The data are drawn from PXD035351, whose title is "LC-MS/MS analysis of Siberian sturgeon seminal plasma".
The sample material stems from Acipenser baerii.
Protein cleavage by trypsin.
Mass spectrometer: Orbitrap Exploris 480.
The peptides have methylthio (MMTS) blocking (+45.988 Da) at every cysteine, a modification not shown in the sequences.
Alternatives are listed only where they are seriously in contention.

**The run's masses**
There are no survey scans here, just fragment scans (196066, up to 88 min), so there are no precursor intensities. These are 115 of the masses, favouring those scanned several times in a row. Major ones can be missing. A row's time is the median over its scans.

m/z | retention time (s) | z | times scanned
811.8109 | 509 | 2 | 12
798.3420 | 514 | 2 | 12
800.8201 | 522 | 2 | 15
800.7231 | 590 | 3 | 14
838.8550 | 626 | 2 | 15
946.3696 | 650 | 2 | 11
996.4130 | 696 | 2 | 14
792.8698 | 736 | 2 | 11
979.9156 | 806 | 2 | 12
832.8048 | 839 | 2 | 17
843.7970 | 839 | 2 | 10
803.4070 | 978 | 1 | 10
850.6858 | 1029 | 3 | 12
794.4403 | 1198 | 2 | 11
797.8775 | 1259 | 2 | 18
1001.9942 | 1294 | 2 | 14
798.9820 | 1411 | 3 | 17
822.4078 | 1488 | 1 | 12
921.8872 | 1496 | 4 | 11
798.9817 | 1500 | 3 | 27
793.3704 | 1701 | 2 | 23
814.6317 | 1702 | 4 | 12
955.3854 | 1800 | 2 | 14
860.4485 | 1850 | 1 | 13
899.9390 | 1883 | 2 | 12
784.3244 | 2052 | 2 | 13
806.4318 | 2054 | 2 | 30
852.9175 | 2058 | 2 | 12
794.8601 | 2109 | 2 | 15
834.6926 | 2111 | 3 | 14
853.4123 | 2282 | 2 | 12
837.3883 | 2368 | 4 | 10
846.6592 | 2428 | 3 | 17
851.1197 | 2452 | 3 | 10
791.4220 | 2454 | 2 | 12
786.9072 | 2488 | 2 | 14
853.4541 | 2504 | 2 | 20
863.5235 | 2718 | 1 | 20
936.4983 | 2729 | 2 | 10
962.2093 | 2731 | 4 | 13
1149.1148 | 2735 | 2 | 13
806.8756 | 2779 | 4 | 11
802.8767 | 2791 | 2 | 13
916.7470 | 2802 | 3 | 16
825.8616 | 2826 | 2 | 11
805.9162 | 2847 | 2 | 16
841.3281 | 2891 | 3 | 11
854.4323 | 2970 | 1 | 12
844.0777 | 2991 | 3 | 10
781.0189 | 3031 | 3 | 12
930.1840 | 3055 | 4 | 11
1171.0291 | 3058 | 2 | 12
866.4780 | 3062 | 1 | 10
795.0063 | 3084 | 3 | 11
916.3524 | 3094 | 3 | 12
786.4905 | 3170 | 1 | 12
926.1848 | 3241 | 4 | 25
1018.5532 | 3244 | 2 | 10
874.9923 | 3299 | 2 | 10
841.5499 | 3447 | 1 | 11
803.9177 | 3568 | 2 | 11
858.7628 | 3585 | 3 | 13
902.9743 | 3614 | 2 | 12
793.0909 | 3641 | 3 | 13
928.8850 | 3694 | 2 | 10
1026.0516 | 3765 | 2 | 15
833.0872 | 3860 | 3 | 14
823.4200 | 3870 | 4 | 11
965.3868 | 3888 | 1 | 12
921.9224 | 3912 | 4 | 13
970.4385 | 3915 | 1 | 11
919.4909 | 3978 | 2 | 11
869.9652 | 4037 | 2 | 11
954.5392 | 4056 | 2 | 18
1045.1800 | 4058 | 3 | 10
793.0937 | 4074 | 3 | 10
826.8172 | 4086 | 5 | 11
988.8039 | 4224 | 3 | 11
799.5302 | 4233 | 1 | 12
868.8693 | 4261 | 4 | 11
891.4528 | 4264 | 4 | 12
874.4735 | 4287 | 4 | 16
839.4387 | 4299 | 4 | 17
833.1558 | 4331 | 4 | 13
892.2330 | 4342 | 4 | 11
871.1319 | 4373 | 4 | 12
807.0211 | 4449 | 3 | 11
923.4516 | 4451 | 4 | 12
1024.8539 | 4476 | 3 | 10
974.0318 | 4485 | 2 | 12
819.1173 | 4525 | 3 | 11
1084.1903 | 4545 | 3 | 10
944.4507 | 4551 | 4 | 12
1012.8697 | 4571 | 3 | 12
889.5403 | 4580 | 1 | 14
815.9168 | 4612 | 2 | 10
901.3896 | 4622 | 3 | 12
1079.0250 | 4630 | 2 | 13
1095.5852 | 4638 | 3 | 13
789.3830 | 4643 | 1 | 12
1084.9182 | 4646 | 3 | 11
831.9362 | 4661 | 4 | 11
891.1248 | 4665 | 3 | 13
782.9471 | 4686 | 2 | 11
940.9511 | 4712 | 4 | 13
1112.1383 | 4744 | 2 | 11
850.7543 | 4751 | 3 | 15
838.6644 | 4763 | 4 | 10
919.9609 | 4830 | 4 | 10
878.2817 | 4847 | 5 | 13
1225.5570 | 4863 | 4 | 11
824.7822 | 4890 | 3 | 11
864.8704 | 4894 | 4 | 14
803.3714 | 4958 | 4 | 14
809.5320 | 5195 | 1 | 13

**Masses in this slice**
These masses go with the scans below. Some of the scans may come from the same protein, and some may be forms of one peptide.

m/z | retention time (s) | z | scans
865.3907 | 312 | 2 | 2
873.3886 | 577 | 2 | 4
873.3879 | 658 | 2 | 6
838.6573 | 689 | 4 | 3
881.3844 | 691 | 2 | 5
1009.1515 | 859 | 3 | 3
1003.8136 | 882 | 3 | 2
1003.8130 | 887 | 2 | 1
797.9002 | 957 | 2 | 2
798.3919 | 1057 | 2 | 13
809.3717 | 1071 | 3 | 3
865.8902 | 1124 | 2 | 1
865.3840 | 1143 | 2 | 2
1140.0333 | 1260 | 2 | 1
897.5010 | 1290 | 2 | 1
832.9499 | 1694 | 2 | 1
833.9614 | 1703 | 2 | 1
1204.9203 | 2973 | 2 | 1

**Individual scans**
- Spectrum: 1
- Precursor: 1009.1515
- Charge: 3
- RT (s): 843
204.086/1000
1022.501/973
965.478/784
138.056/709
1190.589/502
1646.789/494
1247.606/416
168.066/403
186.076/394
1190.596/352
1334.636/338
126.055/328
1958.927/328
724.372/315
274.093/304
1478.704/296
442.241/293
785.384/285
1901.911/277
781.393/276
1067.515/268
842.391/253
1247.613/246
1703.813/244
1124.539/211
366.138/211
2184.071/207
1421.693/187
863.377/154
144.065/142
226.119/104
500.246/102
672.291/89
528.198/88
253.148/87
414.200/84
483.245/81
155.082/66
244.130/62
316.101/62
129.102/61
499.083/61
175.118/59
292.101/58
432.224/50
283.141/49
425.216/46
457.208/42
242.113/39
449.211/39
Interpreted peaks: {"175.12": "y1 +R", "442.24": "y4 +P[+15.9949]GP", "724.37": "y8", "781.39": "y9 +G", "965.48": "y11 +PS", "483.25": "y11++", "1022.50": "y12 +G", "1190.59": "y14 +PA", "1247.61": "y15 +G", "1334.64": "y16 +S", "1421.69": "y17 +S", "1478.70": "y18 +G", "1646.79": "y20 +PA", "1703.81": "y21 +G", "1901.91": "y23 +PT", "1958.93": "y24 +G", "2184.07": "y26 +PQ", "500.25": "b6", "672.29": "b8 +GD", "785.38": "b9 +I", "842.39": "b10 +G", "1067.52": "b12 +PQ", "1124.54": "b13 +G", "425.22": "y4-NH3", "242.11": "b6-NH3++", "155.08": "int(GP)", "226.12": "int(PQ)", "283.14": "int(GPQ)"}
Peptide: GP[+15.9949]GGSKGDIGPQGPTGPAGSSGPAGPSGPGGAP[+15.9949]GPR
Match confidence: low, 40%
Other candidates: none

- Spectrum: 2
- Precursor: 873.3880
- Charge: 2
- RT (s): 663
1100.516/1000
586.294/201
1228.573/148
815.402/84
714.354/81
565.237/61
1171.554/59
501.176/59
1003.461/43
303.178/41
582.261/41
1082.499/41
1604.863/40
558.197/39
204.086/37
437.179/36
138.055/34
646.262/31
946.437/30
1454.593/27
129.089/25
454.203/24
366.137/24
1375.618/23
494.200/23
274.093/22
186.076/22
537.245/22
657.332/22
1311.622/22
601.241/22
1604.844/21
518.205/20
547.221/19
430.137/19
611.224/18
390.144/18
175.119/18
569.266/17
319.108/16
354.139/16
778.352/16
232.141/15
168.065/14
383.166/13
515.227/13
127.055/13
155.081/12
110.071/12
Interpreted peaks: no assignments
Peptide: unidentified

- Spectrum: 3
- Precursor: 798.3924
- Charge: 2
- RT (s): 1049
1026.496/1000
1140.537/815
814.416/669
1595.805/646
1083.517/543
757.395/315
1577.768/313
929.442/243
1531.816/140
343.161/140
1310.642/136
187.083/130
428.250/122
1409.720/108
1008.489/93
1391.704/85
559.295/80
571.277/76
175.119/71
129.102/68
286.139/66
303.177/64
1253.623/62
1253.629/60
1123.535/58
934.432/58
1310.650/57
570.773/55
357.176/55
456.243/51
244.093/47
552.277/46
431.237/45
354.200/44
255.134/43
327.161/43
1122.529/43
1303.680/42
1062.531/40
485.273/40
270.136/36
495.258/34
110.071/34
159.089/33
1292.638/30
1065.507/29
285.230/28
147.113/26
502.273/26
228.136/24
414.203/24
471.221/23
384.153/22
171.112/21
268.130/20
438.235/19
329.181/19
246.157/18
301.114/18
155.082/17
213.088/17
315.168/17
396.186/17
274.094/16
Interpreted peaks: {"175.12": "y1 +R", "246.16": "y2 +A", "303.18": "y3 +G", "431.24": "y4 +Q", "502.27": "y5 +A", "559.30": "y6 +G", "757.40": "y8 +PT", "814.42": "y9 +G", "929.44": "y10 +N[+0.9840]", "1026.50": "y11 +P", "1083.52": "y12 +G", "1140.54": "y13 +G", "570.77": "y13++", "1253.62": "y14 +L", "1310.64": "y15 +G", "1409.72": "y16 +V", "286.14": "b3 +GEV", "343.16": "b4 +G", "456.24": "b5 +L", "1008.49": "y11-H2O", "1065.51": "y12-H2O", "1122.53": "y13-H2O", "1292.64": "y15-H2O", "1391.70": "y16-H2O", "268.13": "b3-H2O", "438.24": "b5-H2O", "495.26": "b6-H2O", "552.28": "b7-H2O", "315.17": "a4", "428.25": "a5", "155.08": "int(GP)", "171.11": "int(GL)", "213.09": "int(PN[+0.9840])", "228.14": "int(GLG)", "571.28": "y13++ M+1", "1123.54": "y13-H2O M+1"}
Peptide: GEVGLGGPN[+0.9840]GPTGAQGAR
Match confidence: very high, 99%
Other candidates: none

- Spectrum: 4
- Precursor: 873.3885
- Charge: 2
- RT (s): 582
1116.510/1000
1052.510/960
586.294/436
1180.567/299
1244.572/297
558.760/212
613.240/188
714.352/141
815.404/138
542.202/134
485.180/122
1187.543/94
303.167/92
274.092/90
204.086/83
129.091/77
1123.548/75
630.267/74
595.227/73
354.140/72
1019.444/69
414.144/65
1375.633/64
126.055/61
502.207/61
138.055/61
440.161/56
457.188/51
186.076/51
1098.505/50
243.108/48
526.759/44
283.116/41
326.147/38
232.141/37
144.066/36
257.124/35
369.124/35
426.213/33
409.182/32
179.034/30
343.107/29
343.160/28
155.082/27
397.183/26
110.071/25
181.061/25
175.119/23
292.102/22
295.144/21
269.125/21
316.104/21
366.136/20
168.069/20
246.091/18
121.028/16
Interpreted peaks: {"175.12": "y1 +R", "232.14": "y2 +G", "586.29": "y6", "714.35": "y8 +GA", "815.40": "y9 +T", "1019.44": "y11 +GM[+15.9949]", "1116.51": "y12 +P", "558.76": "y12++", "1187.54": "y13 +A", "1244.57": "y14 +G", "257.12": "b4", "502.21": "b6 +NM", "630.27": "b8 +GA", "1052.51": "y12-CH4SO", "1098.51": "y12-H2O", "526.76": "y12-CH4SO++", "1123.55": "y13-CH4SO", "1180.57": "y14-CH4SO", "354.14": "b5-NH3", "485.18": "b6-NH3", "542.20": "b7-NH3", "613.24": "b8-NH3", "155.08": "int(PG)", "243.11": "int(AGN)", "246.09": "int(NM)"}
Peptide: GAAGNMGAPGM[+15.9949]TGAPGEAGR
Match confidence: very high, 99%
Other candidates: none

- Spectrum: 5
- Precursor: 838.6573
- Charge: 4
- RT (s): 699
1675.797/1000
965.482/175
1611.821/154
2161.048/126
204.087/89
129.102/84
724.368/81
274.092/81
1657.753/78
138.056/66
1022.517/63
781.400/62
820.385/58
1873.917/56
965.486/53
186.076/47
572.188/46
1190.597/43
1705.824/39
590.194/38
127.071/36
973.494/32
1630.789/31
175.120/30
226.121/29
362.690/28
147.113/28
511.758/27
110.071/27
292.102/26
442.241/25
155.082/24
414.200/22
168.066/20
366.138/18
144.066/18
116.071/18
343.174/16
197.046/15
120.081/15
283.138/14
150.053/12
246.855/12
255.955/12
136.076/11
Interpreted peaks: {"175.12": "y1 +R", "724.37": "y8", "362.69": "y8++", "781.40": "y9 +G", "965.48": "y11 +PS", "1022.52": "y12 +G", "511.76": "y12++", "1190.60": "y14 +PA", "343.17": "b3 +GER", "1705.82": "b19", "1873.92": "b21 +PA", "1630.79": "b18-H2O", "226.12": "int(GPA)"}
Peptide: GERGPGGSKGDIGPQGPTGPAGSSGPAGPSGPGGSPGPR
Match confidence: low, 40%
Other candidates: GERGPGGSKGDIGPQGPTGPAGSSGPAGPSGPGGAP[+15.9949]GPR - very low, 15%
Different peptides fit this precursor.

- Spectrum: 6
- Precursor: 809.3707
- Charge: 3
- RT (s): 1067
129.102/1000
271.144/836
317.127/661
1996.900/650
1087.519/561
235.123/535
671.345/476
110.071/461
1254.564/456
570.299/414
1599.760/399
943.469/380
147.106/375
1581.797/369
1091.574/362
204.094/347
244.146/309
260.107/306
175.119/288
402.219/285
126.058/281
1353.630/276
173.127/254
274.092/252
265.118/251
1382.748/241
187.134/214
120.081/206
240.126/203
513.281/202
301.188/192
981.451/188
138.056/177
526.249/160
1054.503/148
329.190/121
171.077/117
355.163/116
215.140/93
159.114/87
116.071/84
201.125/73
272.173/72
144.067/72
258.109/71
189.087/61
Interpreted peaks: {"175.12": "y1 +R", "272.17": "y2 +P", "329.19": "y3 +G", "513.28": "y5 +PS", "570.30": "y6 +G", "671.35": "y7 +T", "943.47": "y10 +SGQ", "1087.52": "y12 +GS", "1996.90": "y22", "260.11": "b2 +MQ", "317.13": "b3 +G", "355.16": "int(P[+15.9949]GPS)"}
Peptide: MQGLP[+15.9949]GPSGPSGEQGSSGQTGPSGPR
Match confidence: moderate, 80%
Other candidates: MQGLPGP[+15.9949]SGPSGEQGSSGQTGPSGPR - very low, 5%; MQGLPGPSGP[+15.9949]SGEQGSSGQTGPSGPR - very low, 5%
Positional isomers that this scan does not fully resolve.

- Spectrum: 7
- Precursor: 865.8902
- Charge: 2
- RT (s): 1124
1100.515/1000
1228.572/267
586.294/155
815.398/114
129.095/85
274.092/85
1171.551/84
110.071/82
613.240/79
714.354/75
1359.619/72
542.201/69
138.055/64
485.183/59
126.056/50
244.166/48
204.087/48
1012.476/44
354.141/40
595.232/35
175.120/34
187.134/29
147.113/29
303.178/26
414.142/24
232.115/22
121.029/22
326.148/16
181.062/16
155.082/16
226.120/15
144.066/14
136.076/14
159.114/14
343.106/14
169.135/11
Interpreted peaks: {"175.12": "y1 +R", "303.18": "y3 +AG", "586.29": "y6 +PGE", "714.35": "y8 +GA", "815.40": "y9 +T", "1100.52": "y12 +PGM", "1171.55": "y13 +A", "1228.57": "y14 +G", "1359.62": "y15 +M", "354.14": "b5-NH3", "485.18": "b6-NH3", "542.20": "b7-NH3", "613.24": "b8-NH3", "155.08": "int(PG)", "226.12": "int(GAP)"}
Peptide: GAAGNMGAPGMTGAPGEAGR at M+1
Match confidence: moderate, 70%
Other candidates: GAAGN[+0.9840]MGAPGMTGAPGEAGR - very low, 20%
Either deamidation, or the instrument picked a heavier isotope.

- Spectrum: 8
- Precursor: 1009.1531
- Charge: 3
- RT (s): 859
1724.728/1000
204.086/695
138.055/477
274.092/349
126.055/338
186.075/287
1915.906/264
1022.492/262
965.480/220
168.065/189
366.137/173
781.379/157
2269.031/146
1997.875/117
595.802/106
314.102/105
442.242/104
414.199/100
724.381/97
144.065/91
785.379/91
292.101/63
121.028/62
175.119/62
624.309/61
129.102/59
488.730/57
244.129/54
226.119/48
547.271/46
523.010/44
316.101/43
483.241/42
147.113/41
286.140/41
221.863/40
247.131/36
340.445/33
Interpreted peaks: {"175.12": "y1 +R", "442.24": "y4 +P[+15.9949]GP", "724.38": "y8", "965.48": "y11 +PSG", "483.24": "y11++", "1022.49": "y12 +G", "547.27": "y13++ +A", "595.80": "y14++ +P", "624.31": "y15++ +G", "785.38": "b9", "1915.91": "b23-NH3", "226.12": "int(GPA)", "286.14": "int(GDI)"}
Peptide: GP[+15.9949]GGSKGDIGPQGPTGPAGSSGPAGPSGPGGAP[+15.9949]GPR
Match confidence: very low, 30%
Other candidates: none

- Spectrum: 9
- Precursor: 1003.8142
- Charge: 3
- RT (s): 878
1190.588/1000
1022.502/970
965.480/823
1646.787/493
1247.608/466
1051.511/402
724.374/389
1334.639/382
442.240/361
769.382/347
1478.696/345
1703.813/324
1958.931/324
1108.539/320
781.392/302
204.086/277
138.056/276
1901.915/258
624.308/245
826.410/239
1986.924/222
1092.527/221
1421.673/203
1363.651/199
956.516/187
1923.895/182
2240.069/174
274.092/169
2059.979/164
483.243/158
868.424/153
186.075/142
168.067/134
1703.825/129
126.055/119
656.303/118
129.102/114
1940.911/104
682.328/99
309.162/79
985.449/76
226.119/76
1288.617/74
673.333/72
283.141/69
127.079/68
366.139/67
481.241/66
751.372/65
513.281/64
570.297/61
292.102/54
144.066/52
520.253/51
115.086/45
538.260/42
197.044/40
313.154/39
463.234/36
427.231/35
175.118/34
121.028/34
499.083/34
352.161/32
Interpreted peaks: {"175.12": "y1 +R", "442.24": "y4 +P[+15.9949]GP", "513.28": "y5 +A", "570.30": "y6 +G", "724.37": "y8 +PG", "781.39": "y9 +G", "868.42": "y10 +S", "965.48": "y11 +P", "483.24": "y11++", "1022.50": "y12 +G", "1190.59": "y14 +PA", "1247.61": "y15 +G", "624.31": "y15++", "1334.64": "y16 +S", "1421.67": "y17 +S", "1478.70": "y18 +G", "1646.79": "y20 +PA", "1703.81": "y21 +G", "1901.92": "y23 +PT", "1958.93": "y24 +G", "1092.53": "y26++ +PQ", "656.30": "b8", "769.38": "b9 +I", "826.41": "b10 +G", "1051.51": "b12 +PQ", "1108.54": "b13 +G", "1363.65": "b16 +PTG", "682.33": "b16++", "538.26": "y13-H2O++", "1940.91": "y24-H2O", "751.37": "b9-H2O", "1288.62": "b15-H2O", "673.33": "b16-H2O++", "226.12": "int(PQ)", "283.14": "int(GPQ)", "427.23": "int(PGGSK)", "481.24": "int(PQGPT)"}
Peptide: GPGGSKGDIGPQGPTGPAGSSGPAGPSGPGGAP[+15.9949]GPR
Match confidence: low, 60%
Other candidates: GPGGSKGDIGPQGPTGPAGSSGPAGPSGPGGSPGPR - very low, 10%
Different peptides fit this precursor.

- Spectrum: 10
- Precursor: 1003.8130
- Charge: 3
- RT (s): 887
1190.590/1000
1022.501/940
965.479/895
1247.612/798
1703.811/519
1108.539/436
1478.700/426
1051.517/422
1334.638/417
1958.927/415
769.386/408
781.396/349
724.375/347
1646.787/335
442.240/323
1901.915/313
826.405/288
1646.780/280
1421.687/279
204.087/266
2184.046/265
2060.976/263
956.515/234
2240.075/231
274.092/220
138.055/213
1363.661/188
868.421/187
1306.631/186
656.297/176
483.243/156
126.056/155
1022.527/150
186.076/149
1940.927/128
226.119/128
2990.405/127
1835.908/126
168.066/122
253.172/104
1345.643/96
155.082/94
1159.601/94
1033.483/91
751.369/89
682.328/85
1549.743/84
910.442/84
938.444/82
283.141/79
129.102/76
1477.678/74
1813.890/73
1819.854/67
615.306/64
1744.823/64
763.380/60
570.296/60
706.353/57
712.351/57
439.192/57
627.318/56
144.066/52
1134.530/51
Interpreted peaks: {"442.24": "y4", "570.30": "y6 +GA", "627.32": "y7 +G", "724.38": "y8 +P", "781.40": "y9 +G", "868.42": "y10 +S", "965.48": "y11 +P", "483.24": "y11++", "1022.50": "y12 +G", "1190.59": "y14 +PA", "1247.61": "y15 +G", "1334.64": "y16 +S", "1421.69": "y17 +S", "1478.70": "y18 +G", "1549.74": "y19 +A", "1646.79": "y20 +P", "1703.81": "y21 +G", "1901.92": "y23 +PT", "1958.93": "y24 +G", "2184.05": "y26 +PQ", "155.08": "b2 +GP", "656.30": "b8", "769.39": "b9 +I", "826.41": "b10 +G", "1051.52": "b12 +PQ", "1108.54": "b13 +G", "1306.63": "b15 +PT", "1363.66": "b16 +G", "682.33": "b16++", "1819.85": "b22", "910.44": "b22++", "615.31": "y15-H2O++", "1940.93": "y24-H2O", "751.37": "b9-H2O", "1345.64": "b16-H2O", "1744.82": "b21-H2O", "1134.53": "b28-H2O++", "226.12": "int(PQ)", "283.14": "int(GPQ)"}
Peptide: GPGGSKGDIGPQGPTGPAGSSGPAGPSGPGGAP[+15.9949]GPR
Match confidence: low, 45%
Other candidates: GPGGSKGDIGPQGPTGPAGSSGPAGPSGPGGSPGPR - very low, 25%
Different peptides fit this precursor.

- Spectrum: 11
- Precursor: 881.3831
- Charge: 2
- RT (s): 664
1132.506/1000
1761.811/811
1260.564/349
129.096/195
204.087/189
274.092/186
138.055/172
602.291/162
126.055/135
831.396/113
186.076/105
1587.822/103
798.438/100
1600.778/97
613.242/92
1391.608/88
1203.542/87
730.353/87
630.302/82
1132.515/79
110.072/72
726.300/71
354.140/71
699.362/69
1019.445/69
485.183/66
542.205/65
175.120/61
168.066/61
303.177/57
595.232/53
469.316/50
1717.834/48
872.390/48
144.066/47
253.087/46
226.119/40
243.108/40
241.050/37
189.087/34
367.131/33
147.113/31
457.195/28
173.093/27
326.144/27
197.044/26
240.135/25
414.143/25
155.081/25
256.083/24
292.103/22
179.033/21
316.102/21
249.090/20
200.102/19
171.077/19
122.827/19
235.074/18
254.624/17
Against scan 4, the neutral mass is about 15.99 Da heavier. Recurring here: scan 4's y1 and y11. Shifted by that mass: that scan's y6 to 602.29, y8 to 730.35, y9 to 831.40, y12 to 1132.51, y13 to 1203.54.
Interpreted peaks: {"175.12": "y1 +R", "303.18": "y3 +AG", "602.29": "y6 +P[+15.9949]GE", "730.35": "y8 +GA", "831.40": "y9 +T", "1019.45": "y11 +GM", "1132.51": "y12 +P[+15.9949]", "1203.54": "y13 +A", "1260.56": "y14 +G", "1391.61": "y15 +M", "200.10": "b3 +GAA", "354.14": "b5-NH3", "485.18": "b6-NH3", "542.21": "b7-NH3", "613.24": "b8-NH3", "872.39": "prec-H2O++", "171.08": "int(P[+15.9949]G)", "243.11": "int(AGN)"}
Peptide: GAAGNMGAP[+15.9949]GMTGAP[+15.9949]GEAGR
Match confidence: moderate, 65%
Other candidates: GAAGNMGAPGM[+15.9949]TGAP[+15.9949]GEAGR - very low, 5%
Positional isomers that this scan does not fully resolve.

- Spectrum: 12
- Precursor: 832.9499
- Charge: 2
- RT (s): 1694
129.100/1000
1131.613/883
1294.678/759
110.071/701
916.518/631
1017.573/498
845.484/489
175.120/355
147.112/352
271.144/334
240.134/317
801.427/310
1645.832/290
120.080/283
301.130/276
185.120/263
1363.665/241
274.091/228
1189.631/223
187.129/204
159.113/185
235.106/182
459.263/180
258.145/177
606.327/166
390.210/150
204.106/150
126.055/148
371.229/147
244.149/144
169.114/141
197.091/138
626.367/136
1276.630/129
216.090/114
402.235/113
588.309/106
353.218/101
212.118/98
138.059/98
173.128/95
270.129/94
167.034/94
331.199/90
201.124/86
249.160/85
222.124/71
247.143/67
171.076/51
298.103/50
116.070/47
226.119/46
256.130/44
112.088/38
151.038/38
Interpreted peaks: {"175.12": "y1 +R", "390.21": "y3 +SQ", "845.48": "y8", "916.52": "y9 +A", "1017.57": "y10 +T", "1131.61": "y11 +N", "1294.68": "y12 +Y", "258.15": "b2 +KE", "371.23": "b3 +L", "240.13": "b2-H2O", "353.22": "b3-H2O", "112.09": "imm. R-NH3"}
Peptide: KELYNTASAALISQR
Match confidence: very high, 99%
Other candidates: none

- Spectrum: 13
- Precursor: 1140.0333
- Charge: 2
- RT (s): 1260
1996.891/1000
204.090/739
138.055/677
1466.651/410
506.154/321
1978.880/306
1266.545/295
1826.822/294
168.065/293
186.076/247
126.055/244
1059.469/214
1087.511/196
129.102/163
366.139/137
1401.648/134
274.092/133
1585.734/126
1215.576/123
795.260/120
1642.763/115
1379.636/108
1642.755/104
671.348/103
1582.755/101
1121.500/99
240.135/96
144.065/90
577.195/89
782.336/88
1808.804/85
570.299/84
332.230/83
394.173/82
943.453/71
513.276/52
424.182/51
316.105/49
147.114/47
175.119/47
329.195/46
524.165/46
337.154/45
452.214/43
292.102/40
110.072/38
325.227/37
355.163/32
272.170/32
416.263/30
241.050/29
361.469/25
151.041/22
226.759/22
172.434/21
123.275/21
Interpreted peaks: {"175.12": "y1 +R", "272.17": "y2 +P", "329.20": "y3 +G", "513.28": "y5 +PS", "570.30": "y6 +G", "671.35": "y7 +T", "943.45": "y10 +SGQ", "1087.51": "y12 +GS", "1215.58": "y13 +Q", "1401.65": "y15 +GE", "1585.73": "y17 +PS", "1642.76": "y18 +G", "1826.82": "y20 +PS", "1808.80": "y20-H2O"}
Peptide: QGLPGPSGPSGEQGSSGQTGPSGPR
Match confidence: very high, 99%
Other candidates: none

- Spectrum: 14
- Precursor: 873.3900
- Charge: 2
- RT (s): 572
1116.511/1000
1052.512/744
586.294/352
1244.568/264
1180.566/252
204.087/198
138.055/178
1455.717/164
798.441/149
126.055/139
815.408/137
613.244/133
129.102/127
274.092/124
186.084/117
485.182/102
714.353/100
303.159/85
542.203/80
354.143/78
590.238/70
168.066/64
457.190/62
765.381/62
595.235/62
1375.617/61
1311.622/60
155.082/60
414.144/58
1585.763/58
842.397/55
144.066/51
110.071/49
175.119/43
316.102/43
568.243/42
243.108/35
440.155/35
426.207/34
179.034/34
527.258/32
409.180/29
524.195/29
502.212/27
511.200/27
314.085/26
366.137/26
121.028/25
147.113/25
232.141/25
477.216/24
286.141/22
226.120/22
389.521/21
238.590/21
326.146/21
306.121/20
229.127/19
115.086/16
The same precursor as scan 4 and at about the same time. The peaks in common include scan 4's b6, y1, y2, y6, y8, y9, y12 and y14.
Interpreted peaks: {"175.12": "y1 +R", "232.14": "y2 +G", "586.29": "y6", "714.35": "y8 +GA", "815.41": "y9 +T", "1116.51": "y12 +PGM[+15.9949]", "1244.57": "y14 +GA", "1375.62": "y15 +M", "502.21": "b6", "1052.51": "y12-CH4SO", "1180.57": "y14-CH4SO", "354.14": "b5-NH3", "485.18": "b6-NH3", "542.20": "b7-NH3", "613.24": "b8-NH3", "226.12": "int(GAP)", "243.11": "int(AGN)"}
Peptide: GAAGNMGAPGM[+15.9949]TGAPGEAGR
Match confidence: high, 90%
Other candidates: none

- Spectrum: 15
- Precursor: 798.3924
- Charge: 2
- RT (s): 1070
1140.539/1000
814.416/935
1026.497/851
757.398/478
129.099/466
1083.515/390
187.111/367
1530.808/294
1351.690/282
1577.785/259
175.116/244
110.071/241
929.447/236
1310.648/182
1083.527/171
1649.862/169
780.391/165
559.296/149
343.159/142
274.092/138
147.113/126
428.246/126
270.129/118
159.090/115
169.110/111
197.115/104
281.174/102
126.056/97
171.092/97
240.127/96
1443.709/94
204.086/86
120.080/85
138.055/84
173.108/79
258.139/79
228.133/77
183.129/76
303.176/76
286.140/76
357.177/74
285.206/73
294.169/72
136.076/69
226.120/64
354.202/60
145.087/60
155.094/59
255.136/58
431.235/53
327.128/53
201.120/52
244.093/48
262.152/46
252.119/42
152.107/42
The same precursor as scan 3 and at about the same time. The peaks in common include that scan's y6, y8, y9, y10, y11, y12, y13 and y15.
Interpreted peaks: {"175.12": "y1 +R", "303.18": "y3 +GA", "431.24": "y4 +Q", "559.30": "y6 +GA", "757.40": "y8 +PT", "814.42": "y9 +G", "929.45": "y10 +N[+0.9840]", "1026.50": "y11 +P", "1083.52": "y12 +G", "1140.54": "y13 +G", "1310.65": "y15 +GL", "286.14": "b3 +GEV", "343.16": "b4 +G", "228.13": "int(GLG)", "327.13": "int(GGPN[+0.9840])"}
Peptide: GEVGLGGPN[+0.9840]GPTGAQGAR
Match confidence: very high, 99%
Other candidates: none

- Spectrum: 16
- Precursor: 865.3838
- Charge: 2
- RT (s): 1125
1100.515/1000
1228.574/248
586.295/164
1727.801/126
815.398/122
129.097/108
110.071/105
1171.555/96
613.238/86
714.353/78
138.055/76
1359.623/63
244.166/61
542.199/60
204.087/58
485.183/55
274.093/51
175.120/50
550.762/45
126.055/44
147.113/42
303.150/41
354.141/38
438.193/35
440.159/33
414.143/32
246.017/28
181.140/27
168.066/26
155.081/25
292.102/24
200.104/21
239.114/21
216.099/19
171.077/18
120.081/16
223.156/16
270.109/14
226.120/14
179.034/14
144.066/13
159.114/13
Compared with scan 4, the neutral mass is about 16.01 Da lighter. The peaks in common include that scan's y1, y6, y8 and y9. Moved by the same mass, divided by the ion's charge: scan 4's y12 to 1100.52, y12++ to 550.76, y13 to 1171.56, y14 to 1228.57.
Interpreted peaks: {"175.12": "y1 +R", "586.30": "y6", "714.35": "y8 +GA", "815.40": "y9 +T", "1100.52": "y12 +PGM", "550.76": "y12++", "1171.56": "y13 +A", "1228.57": "y14 +G", "1359.62": "y15 +M", "200.10": "b3 +GAA", "239.11": "b4-H2O", "354.14": "b5-NH3", "485.18": "b6-NH3", "542.20": "b7-NH3", "613.24": "b8-NH3", "155.08": "int(PG)", "226.12": "int(GAP)"}
Peptide: GAAGNMGAPGMTGAPGEAGR
Match confidence: high, 90%
Other candidates: none

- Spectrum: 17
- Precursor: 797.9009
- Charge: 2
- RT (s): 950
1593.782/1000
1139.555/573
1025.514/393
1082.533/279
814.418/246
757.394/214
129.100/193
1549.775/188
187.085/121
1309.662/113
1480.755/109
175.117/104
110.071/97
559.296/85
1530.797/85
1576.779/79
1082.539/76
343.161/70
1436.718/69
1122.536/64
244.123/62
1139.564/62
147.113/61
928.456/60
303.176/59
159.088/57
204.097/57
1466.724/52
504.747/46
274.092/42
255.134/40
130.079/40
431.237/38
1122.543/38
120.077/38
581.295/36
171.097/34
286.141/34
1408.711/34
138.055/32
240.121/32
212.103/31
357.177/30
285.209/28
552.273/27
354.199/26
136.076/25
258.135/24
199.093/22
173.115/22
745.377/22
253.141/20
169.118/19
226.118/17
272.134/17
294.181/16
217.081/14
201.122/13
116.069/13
Relative to scan 3, this peptide measures about 0.98 Da lighter. The peaks in common include that scan's b3, b4, y1, y3, y4, y6, y8 and y9. Moved by the same mass: scan 3's y10 to 928.46, y11 to 1025.51, y12 to 1082.53, y13 to 1139.56, y15 to 1309.66.
Interpreted peaks: {"175.12": "y1 +R", "303.18": "y3 +GA", "431.24": "y4 +Q", "559.30": "y6 +GA", "757.39": "y8 +PT", "814.42": "y9 +G", "928.46": "y10 +N", "1025.51": "y11 +P", "1082.53": "y12 +G", "1139.56": "y13 +G", "1309.66": "y15 +GL", "1408.71": "y16 +V", "286.14": "b3 +GEV", "343.16": "b4 +G", "504.75": "y11-NH3++", "1122.54": "y13-NH3", "552.27": "b7-H2O", "212.10": "int(PN)"}
Peptide: GEVGLGGPNGPTGAQGAR
Match confidence: very high, 99%
Other candidates: none

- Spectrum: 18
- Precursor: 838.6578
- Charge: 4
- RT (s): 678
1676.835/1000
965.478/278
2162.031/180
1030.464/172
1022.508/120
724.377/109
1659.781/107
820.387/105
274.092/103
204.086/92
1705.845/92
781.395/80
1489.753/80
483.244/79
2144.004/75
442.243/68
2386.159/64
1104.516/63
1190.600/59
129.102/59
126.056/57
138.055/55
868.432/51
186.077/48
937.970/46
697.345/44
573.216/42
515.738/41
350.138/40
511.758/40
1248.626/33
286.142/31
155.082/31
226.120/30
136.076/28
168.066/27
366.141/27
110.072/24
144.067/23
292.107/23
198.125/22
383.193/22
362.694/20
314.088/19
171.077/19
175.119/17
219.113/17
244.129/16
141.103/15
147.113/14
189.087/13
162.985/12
Interpreted peaks: {"175.12": "y1 +R", "724.38": "y8", "362.69": "y8++", "781.40": "y9 +G", "868.43": "y10 +S", "965.48": "y11 +P", "483.24": "y11++", "1022.51": "y12 +G", "511.76": "y12++", "1190.60": "y14 +PA", "697.35": "b15++", "1705.85": "b19", "2162.03": "b25", "1248.63": "b14-NH3", "2144.00": "b25-H2O", "226.12": "int(GPA)", "286.14": "int(GDI)", "383.19": "int(DIGP)"}
Peptide: GERGPGGSKGDIGPQGPTGPAGSSGPAGPSGPGGSPGPR
Match confidence: very low, 30%
Other candidates: GERGPGGSKGDIGPQGPTGPAGSSGPAGPSGPGGAP[+15.9949]GPR - very low, 25%
Different peptides fit this precursor.

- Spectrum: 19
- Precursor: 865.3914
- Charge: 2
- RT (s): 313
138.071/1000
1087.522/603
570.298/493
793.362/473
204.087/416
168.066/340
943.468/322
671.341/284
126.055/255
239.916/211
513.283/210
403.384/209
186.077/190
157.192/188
Against scan 13, this peptide measures about 549.28 Da lighter. Shared peaks include that scan's y5, y6, y7, y10 and y12.
Interpreted peaks: {"513.28": "y5", "570.30": "y6 +G", "671.34": "y7 +T", "943.47": "y10 +SGQ", "1087.52": "y12 +GS", "793.36": "y17++"}
Peptide: SGPSGEQGSSGQTGPSGPR
Match confidence: high, 90%
Other candidates: none

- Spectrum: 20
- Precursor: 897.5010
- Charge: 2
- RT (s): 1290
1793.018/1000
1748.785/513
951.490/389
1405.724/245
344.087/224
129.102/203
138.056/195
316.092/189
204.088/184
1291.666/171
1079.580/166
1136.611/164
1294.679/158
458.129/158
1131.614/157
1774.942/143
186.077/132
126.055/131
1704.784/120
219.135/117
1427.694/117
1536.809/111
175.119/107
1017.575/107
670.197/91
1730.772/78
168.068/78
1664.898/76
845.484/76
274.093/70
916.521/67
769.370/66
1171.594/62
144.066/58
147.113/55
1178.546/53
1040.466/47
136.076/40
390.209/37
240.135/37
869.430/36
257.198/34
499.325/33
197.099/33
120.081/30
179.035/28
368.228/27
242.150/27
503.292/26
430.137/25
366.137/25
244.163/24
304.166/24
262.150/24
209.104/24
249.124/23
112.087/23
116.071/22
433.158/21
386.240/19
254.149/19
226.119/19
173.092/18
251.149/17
Interpreted peaks: {"175.12": "y1 +R", "390.21": "y3 +SQ", "503.29": "y4 +I", "845.48": "y8", "916.52": "y9 +A", "1017.58": "y10 +T", "1131.61": "y11 +N", "1294.68": "y12 +Y", "1536.81": "y14 +EL", "1664.90": "y15 +K", "257.20": "b2 +KK", "386.24": "b3 +E", "499.33": "b4 +L", "368.23": "b3-H2O", "112.09": "imm. R-NH3", "136.08": "imm. Y"}
Peptide: KKELYNTASAALISQR at M+1
Match confidence: very high, 99%
Other candidates: none

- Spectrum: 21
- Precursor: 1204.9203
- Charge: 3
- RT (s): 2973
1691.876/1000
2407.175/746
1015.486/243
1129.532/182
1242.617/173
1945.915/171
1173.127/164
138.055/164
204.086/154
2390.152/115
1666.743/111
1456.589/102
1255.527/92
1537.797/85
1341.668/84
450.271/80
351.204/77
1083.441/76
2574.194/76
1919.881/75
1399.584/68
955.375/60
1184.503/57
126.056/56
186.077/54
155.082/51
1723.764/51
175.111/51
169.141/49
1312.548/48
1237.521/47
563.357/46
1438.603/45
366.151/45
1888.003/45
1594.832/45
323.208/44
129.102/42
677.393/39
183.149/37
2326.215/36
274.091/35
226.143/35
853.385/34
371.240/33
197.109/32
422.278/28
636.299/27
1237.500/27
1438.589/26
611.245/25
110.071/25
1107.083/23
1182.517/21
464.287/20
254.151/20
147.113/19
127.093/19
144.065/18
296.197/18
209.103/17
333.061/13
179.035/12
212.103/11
Interpreted peaks: {"371.24": "y3 +PVR", "1015.49": "y9", "1129.53": "y10 +N", "1242.62": "y11 +I", "1341.67": "y12 +V", "1537.80": "y14 +PV", "1594.83": "y15 +G", "1691.88": "y16 +P", "1888.00": "y18 +PV", "209.10": "b2 +HA", "611.25": "b6", "955.38": "b9 +SQE", "254.15": "int(GPV)", "296.20": "int(PVV)", "351.20": "int(GPVP)", "450.27": "int(PGPVV)", "464.29": "int(PIGPV)", "563.36": "int(PGPVVI)", "110.07": "imm. H"}
Peptide: HASGEESQEQ[+0.9840]TAGSGPIGPVPGPVVINPEMTGEPVR at M+1
Match confidence: high, 85%
Other candidates: none

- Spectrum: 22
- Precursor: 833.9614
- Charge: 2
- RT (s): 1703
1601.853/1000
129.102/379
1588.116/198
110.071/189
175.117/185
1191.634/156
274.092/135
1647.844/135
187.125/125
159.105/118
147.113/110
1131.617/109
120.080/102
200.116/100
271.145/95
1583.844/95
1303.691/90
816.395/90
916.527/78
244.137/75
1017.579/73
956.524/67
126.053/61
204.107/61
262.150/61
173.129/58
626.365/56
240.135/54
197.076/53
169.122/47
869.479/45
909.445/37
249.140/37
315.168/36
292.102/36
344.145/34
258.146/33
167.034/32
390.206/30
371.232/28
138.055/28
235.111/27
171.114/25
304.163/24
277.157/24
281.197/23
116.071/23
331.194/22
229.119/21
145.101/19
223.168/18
Interpreted peaks: {"175.12": "y1 +R", "390.21": "y3 +SQ", "916.53": "y9", "1017.58": "y10 +T", "1131.62": "y11 +N", "258.15": "b2 +KE", "371.23": "b3 +L", "240.14": "b2-H2O"}
Peptide: KELYNTASAALISQR at M+2
Match confidence: high, 90%
Other candidates: none

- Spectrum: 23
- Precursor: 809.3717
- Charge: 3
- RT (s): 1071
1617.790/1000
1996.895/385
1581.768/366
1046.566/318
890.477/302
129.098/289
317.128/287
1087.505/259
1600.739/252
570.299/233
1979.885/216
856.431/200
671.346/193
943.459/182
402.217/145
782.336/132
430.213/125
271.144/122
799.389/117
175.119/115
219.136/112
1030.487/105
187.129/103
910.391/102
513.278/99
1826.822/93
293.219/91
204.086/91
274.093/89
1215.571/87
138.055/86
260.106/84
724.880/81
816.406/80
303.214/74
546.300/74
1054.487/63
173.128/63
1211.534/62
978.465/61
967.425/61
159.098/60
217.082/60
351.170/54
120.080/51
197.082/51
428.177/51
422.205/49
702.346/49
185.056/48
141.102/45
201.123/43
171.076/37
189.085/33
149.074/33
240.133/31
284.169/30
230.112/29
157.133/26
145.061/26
Compared with scan 13, the neutral mass is about 147.04 Da heavier. Recurring here: that scan's y1, y5, y6, y7, y10, y12, y13 and y20.
Interpreted peaks: {"175.12": "y1 +R", "513.28": "y5", "570.30": "y6 +G", "671.35": "y7 +T", "856.43": "y9 +GQ", "943.46": "y10 +S", "1030.49": "y11 +S", "1087.51": "y12 +G", "1215.57": "y13 +Q", "1826.82": "y20", "1996.90": "y22 +P[+15.9949]G", "260.11": "b2 +MQ", "317.13": "b3 +G", "430.21": "b4 +L", "1211.53": "b13", "1979.89": "y22-NH3", "402.22": "a4"}
Peptide: MQGLP[+15.9949]GPSGPSGEQGSSGQTGPSGPR
Match confidence: high, 95%
Other candidates: none

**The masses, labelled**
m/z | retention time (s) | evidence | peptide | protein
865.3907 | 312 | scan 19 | SGPSGEQGSSGQTGPSGPR | Fibrillar collagen NC1 domain-containing protein (A0A662YXI2)
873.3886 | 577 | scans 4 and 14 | GAAGNMGAPGM[+15.9949]TGAPGEAGR | Fibrillar collagen NC1 domain-containing protein (A0A662YXI2)
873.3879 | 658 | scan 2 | no label | -
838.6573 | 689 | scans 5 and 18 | GERGPGGSKGDIGPQGPTGPAGSSGPAGPSGPGGSPGPR (only a guess) | -
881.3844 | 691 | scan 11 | GAAGNMGAP[+15.9949]GMTGAP[+15.9949]GEAGR (uncertain) | Fibrillar collagen NC1 domain-containing protein (A0A662YXI2), if the peptide is right
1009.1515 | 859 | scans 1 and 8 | GP[+15.9949]GGSKGDIGPQGPTGPAGSSGPAGPSGPGGAP[+15.9949]GPR (only a guess) | Fibrillar collagen NC1 domain-containing protein (A0A662YXI2), if the peptide is right
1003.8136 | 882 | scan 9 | GPGGSKGDIGPQGPTGPAGSSGPAGPSGPGGAP[+15.9949]GPR (uncertain) | Fibrillar collagen NC1 domain-containing protein (A0A662YXI2), if the peptide is right
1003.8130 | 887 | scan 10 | GPGGSKGDIGPQGPTGPAGSSGPAGPSGPGGAP[+15.9949]GPR (only a guess) | Fibrillar collagen NC1 domain-containing protein (A0A662YXI2), if the peptide is right
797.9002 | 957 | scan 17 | GEVGLGGPNGPTGAQGAR | Fibrillar collagen NC1 domain-containing protein (A0A662YXI2)
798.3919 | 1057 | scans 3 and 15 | GEVGLGGPN[+0.9840]GPTGAQGAR | Fibrillar collagen NC1 domain-containing protein (A0A662YXI2)
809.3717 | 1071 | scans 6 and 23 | MQGLP[+15.9949]GPSGPSGEQGSSGQTGPSGPR | Fibrillar collagen NC1 domain-containing protein (A0A662YXI2)
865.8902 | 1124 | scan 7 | GAAGNMGAPGMTGAPGEAGR at M+1 (uncertain) | Fibrillar collagen NC1 domain-containing protein (A0A662YXI2)
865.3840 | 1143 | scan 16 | GAAGNMGAPGMTGAPGEAGR | Fibrillar collagen NC1 domain-containing protein (A0A662YXI2)
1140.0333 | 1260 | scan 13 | QGLPGPSGPSGEQGSSGQTGPSGPR | Fibrillar collagen NC1 domain-containing protein (A0A662YXI2)
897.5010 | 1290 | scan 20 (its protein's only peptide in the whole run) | KKELYNTASAALISQR at M+1 | Mesothelin-like protein (A0A444TYL7) (rests on one peptide)
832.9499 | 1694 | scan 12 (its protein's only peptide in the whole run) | KELYNTASAALISQR | Mesothelin-like protein (A0A444TYL7) (rests on one peptide)
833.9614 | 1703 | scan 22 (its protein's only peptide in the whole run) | KELYNTASAALISQR at M+2 | Mesothelin-like protein (A0A444TYL7) (rests on one peptide)
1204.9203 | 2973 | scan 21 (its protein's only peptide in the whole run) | HASGEESQEQ[+0.9840]TAGSGPIGPVPGPVVINPEMTGEPVR at M+1 | RNA helicase (A0A444UCU8) (rests on one peptide)

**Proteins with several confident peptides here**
- Scans 3, 4, 6, 7, 13, 14, 15, 16, 17, 19 and 23: 5 peptides of Fibrillar collagen NC1 domain-containing protein (EOD39_7360, A0A662YXI2, Acipenser ruthenus). These scans cover residues 140-157, 728-747 and 777-802 of its 1111 residues. Scans 1, 8, 9, 10 and 11 may belong here too.
- Scans 12, 20 and 22: 2 peptides of Mesothelin-like protein (EOD39_2797, A0A444TYL7, Acipenser ruthenus). These scans cover residues 118-133 of its 155 residues.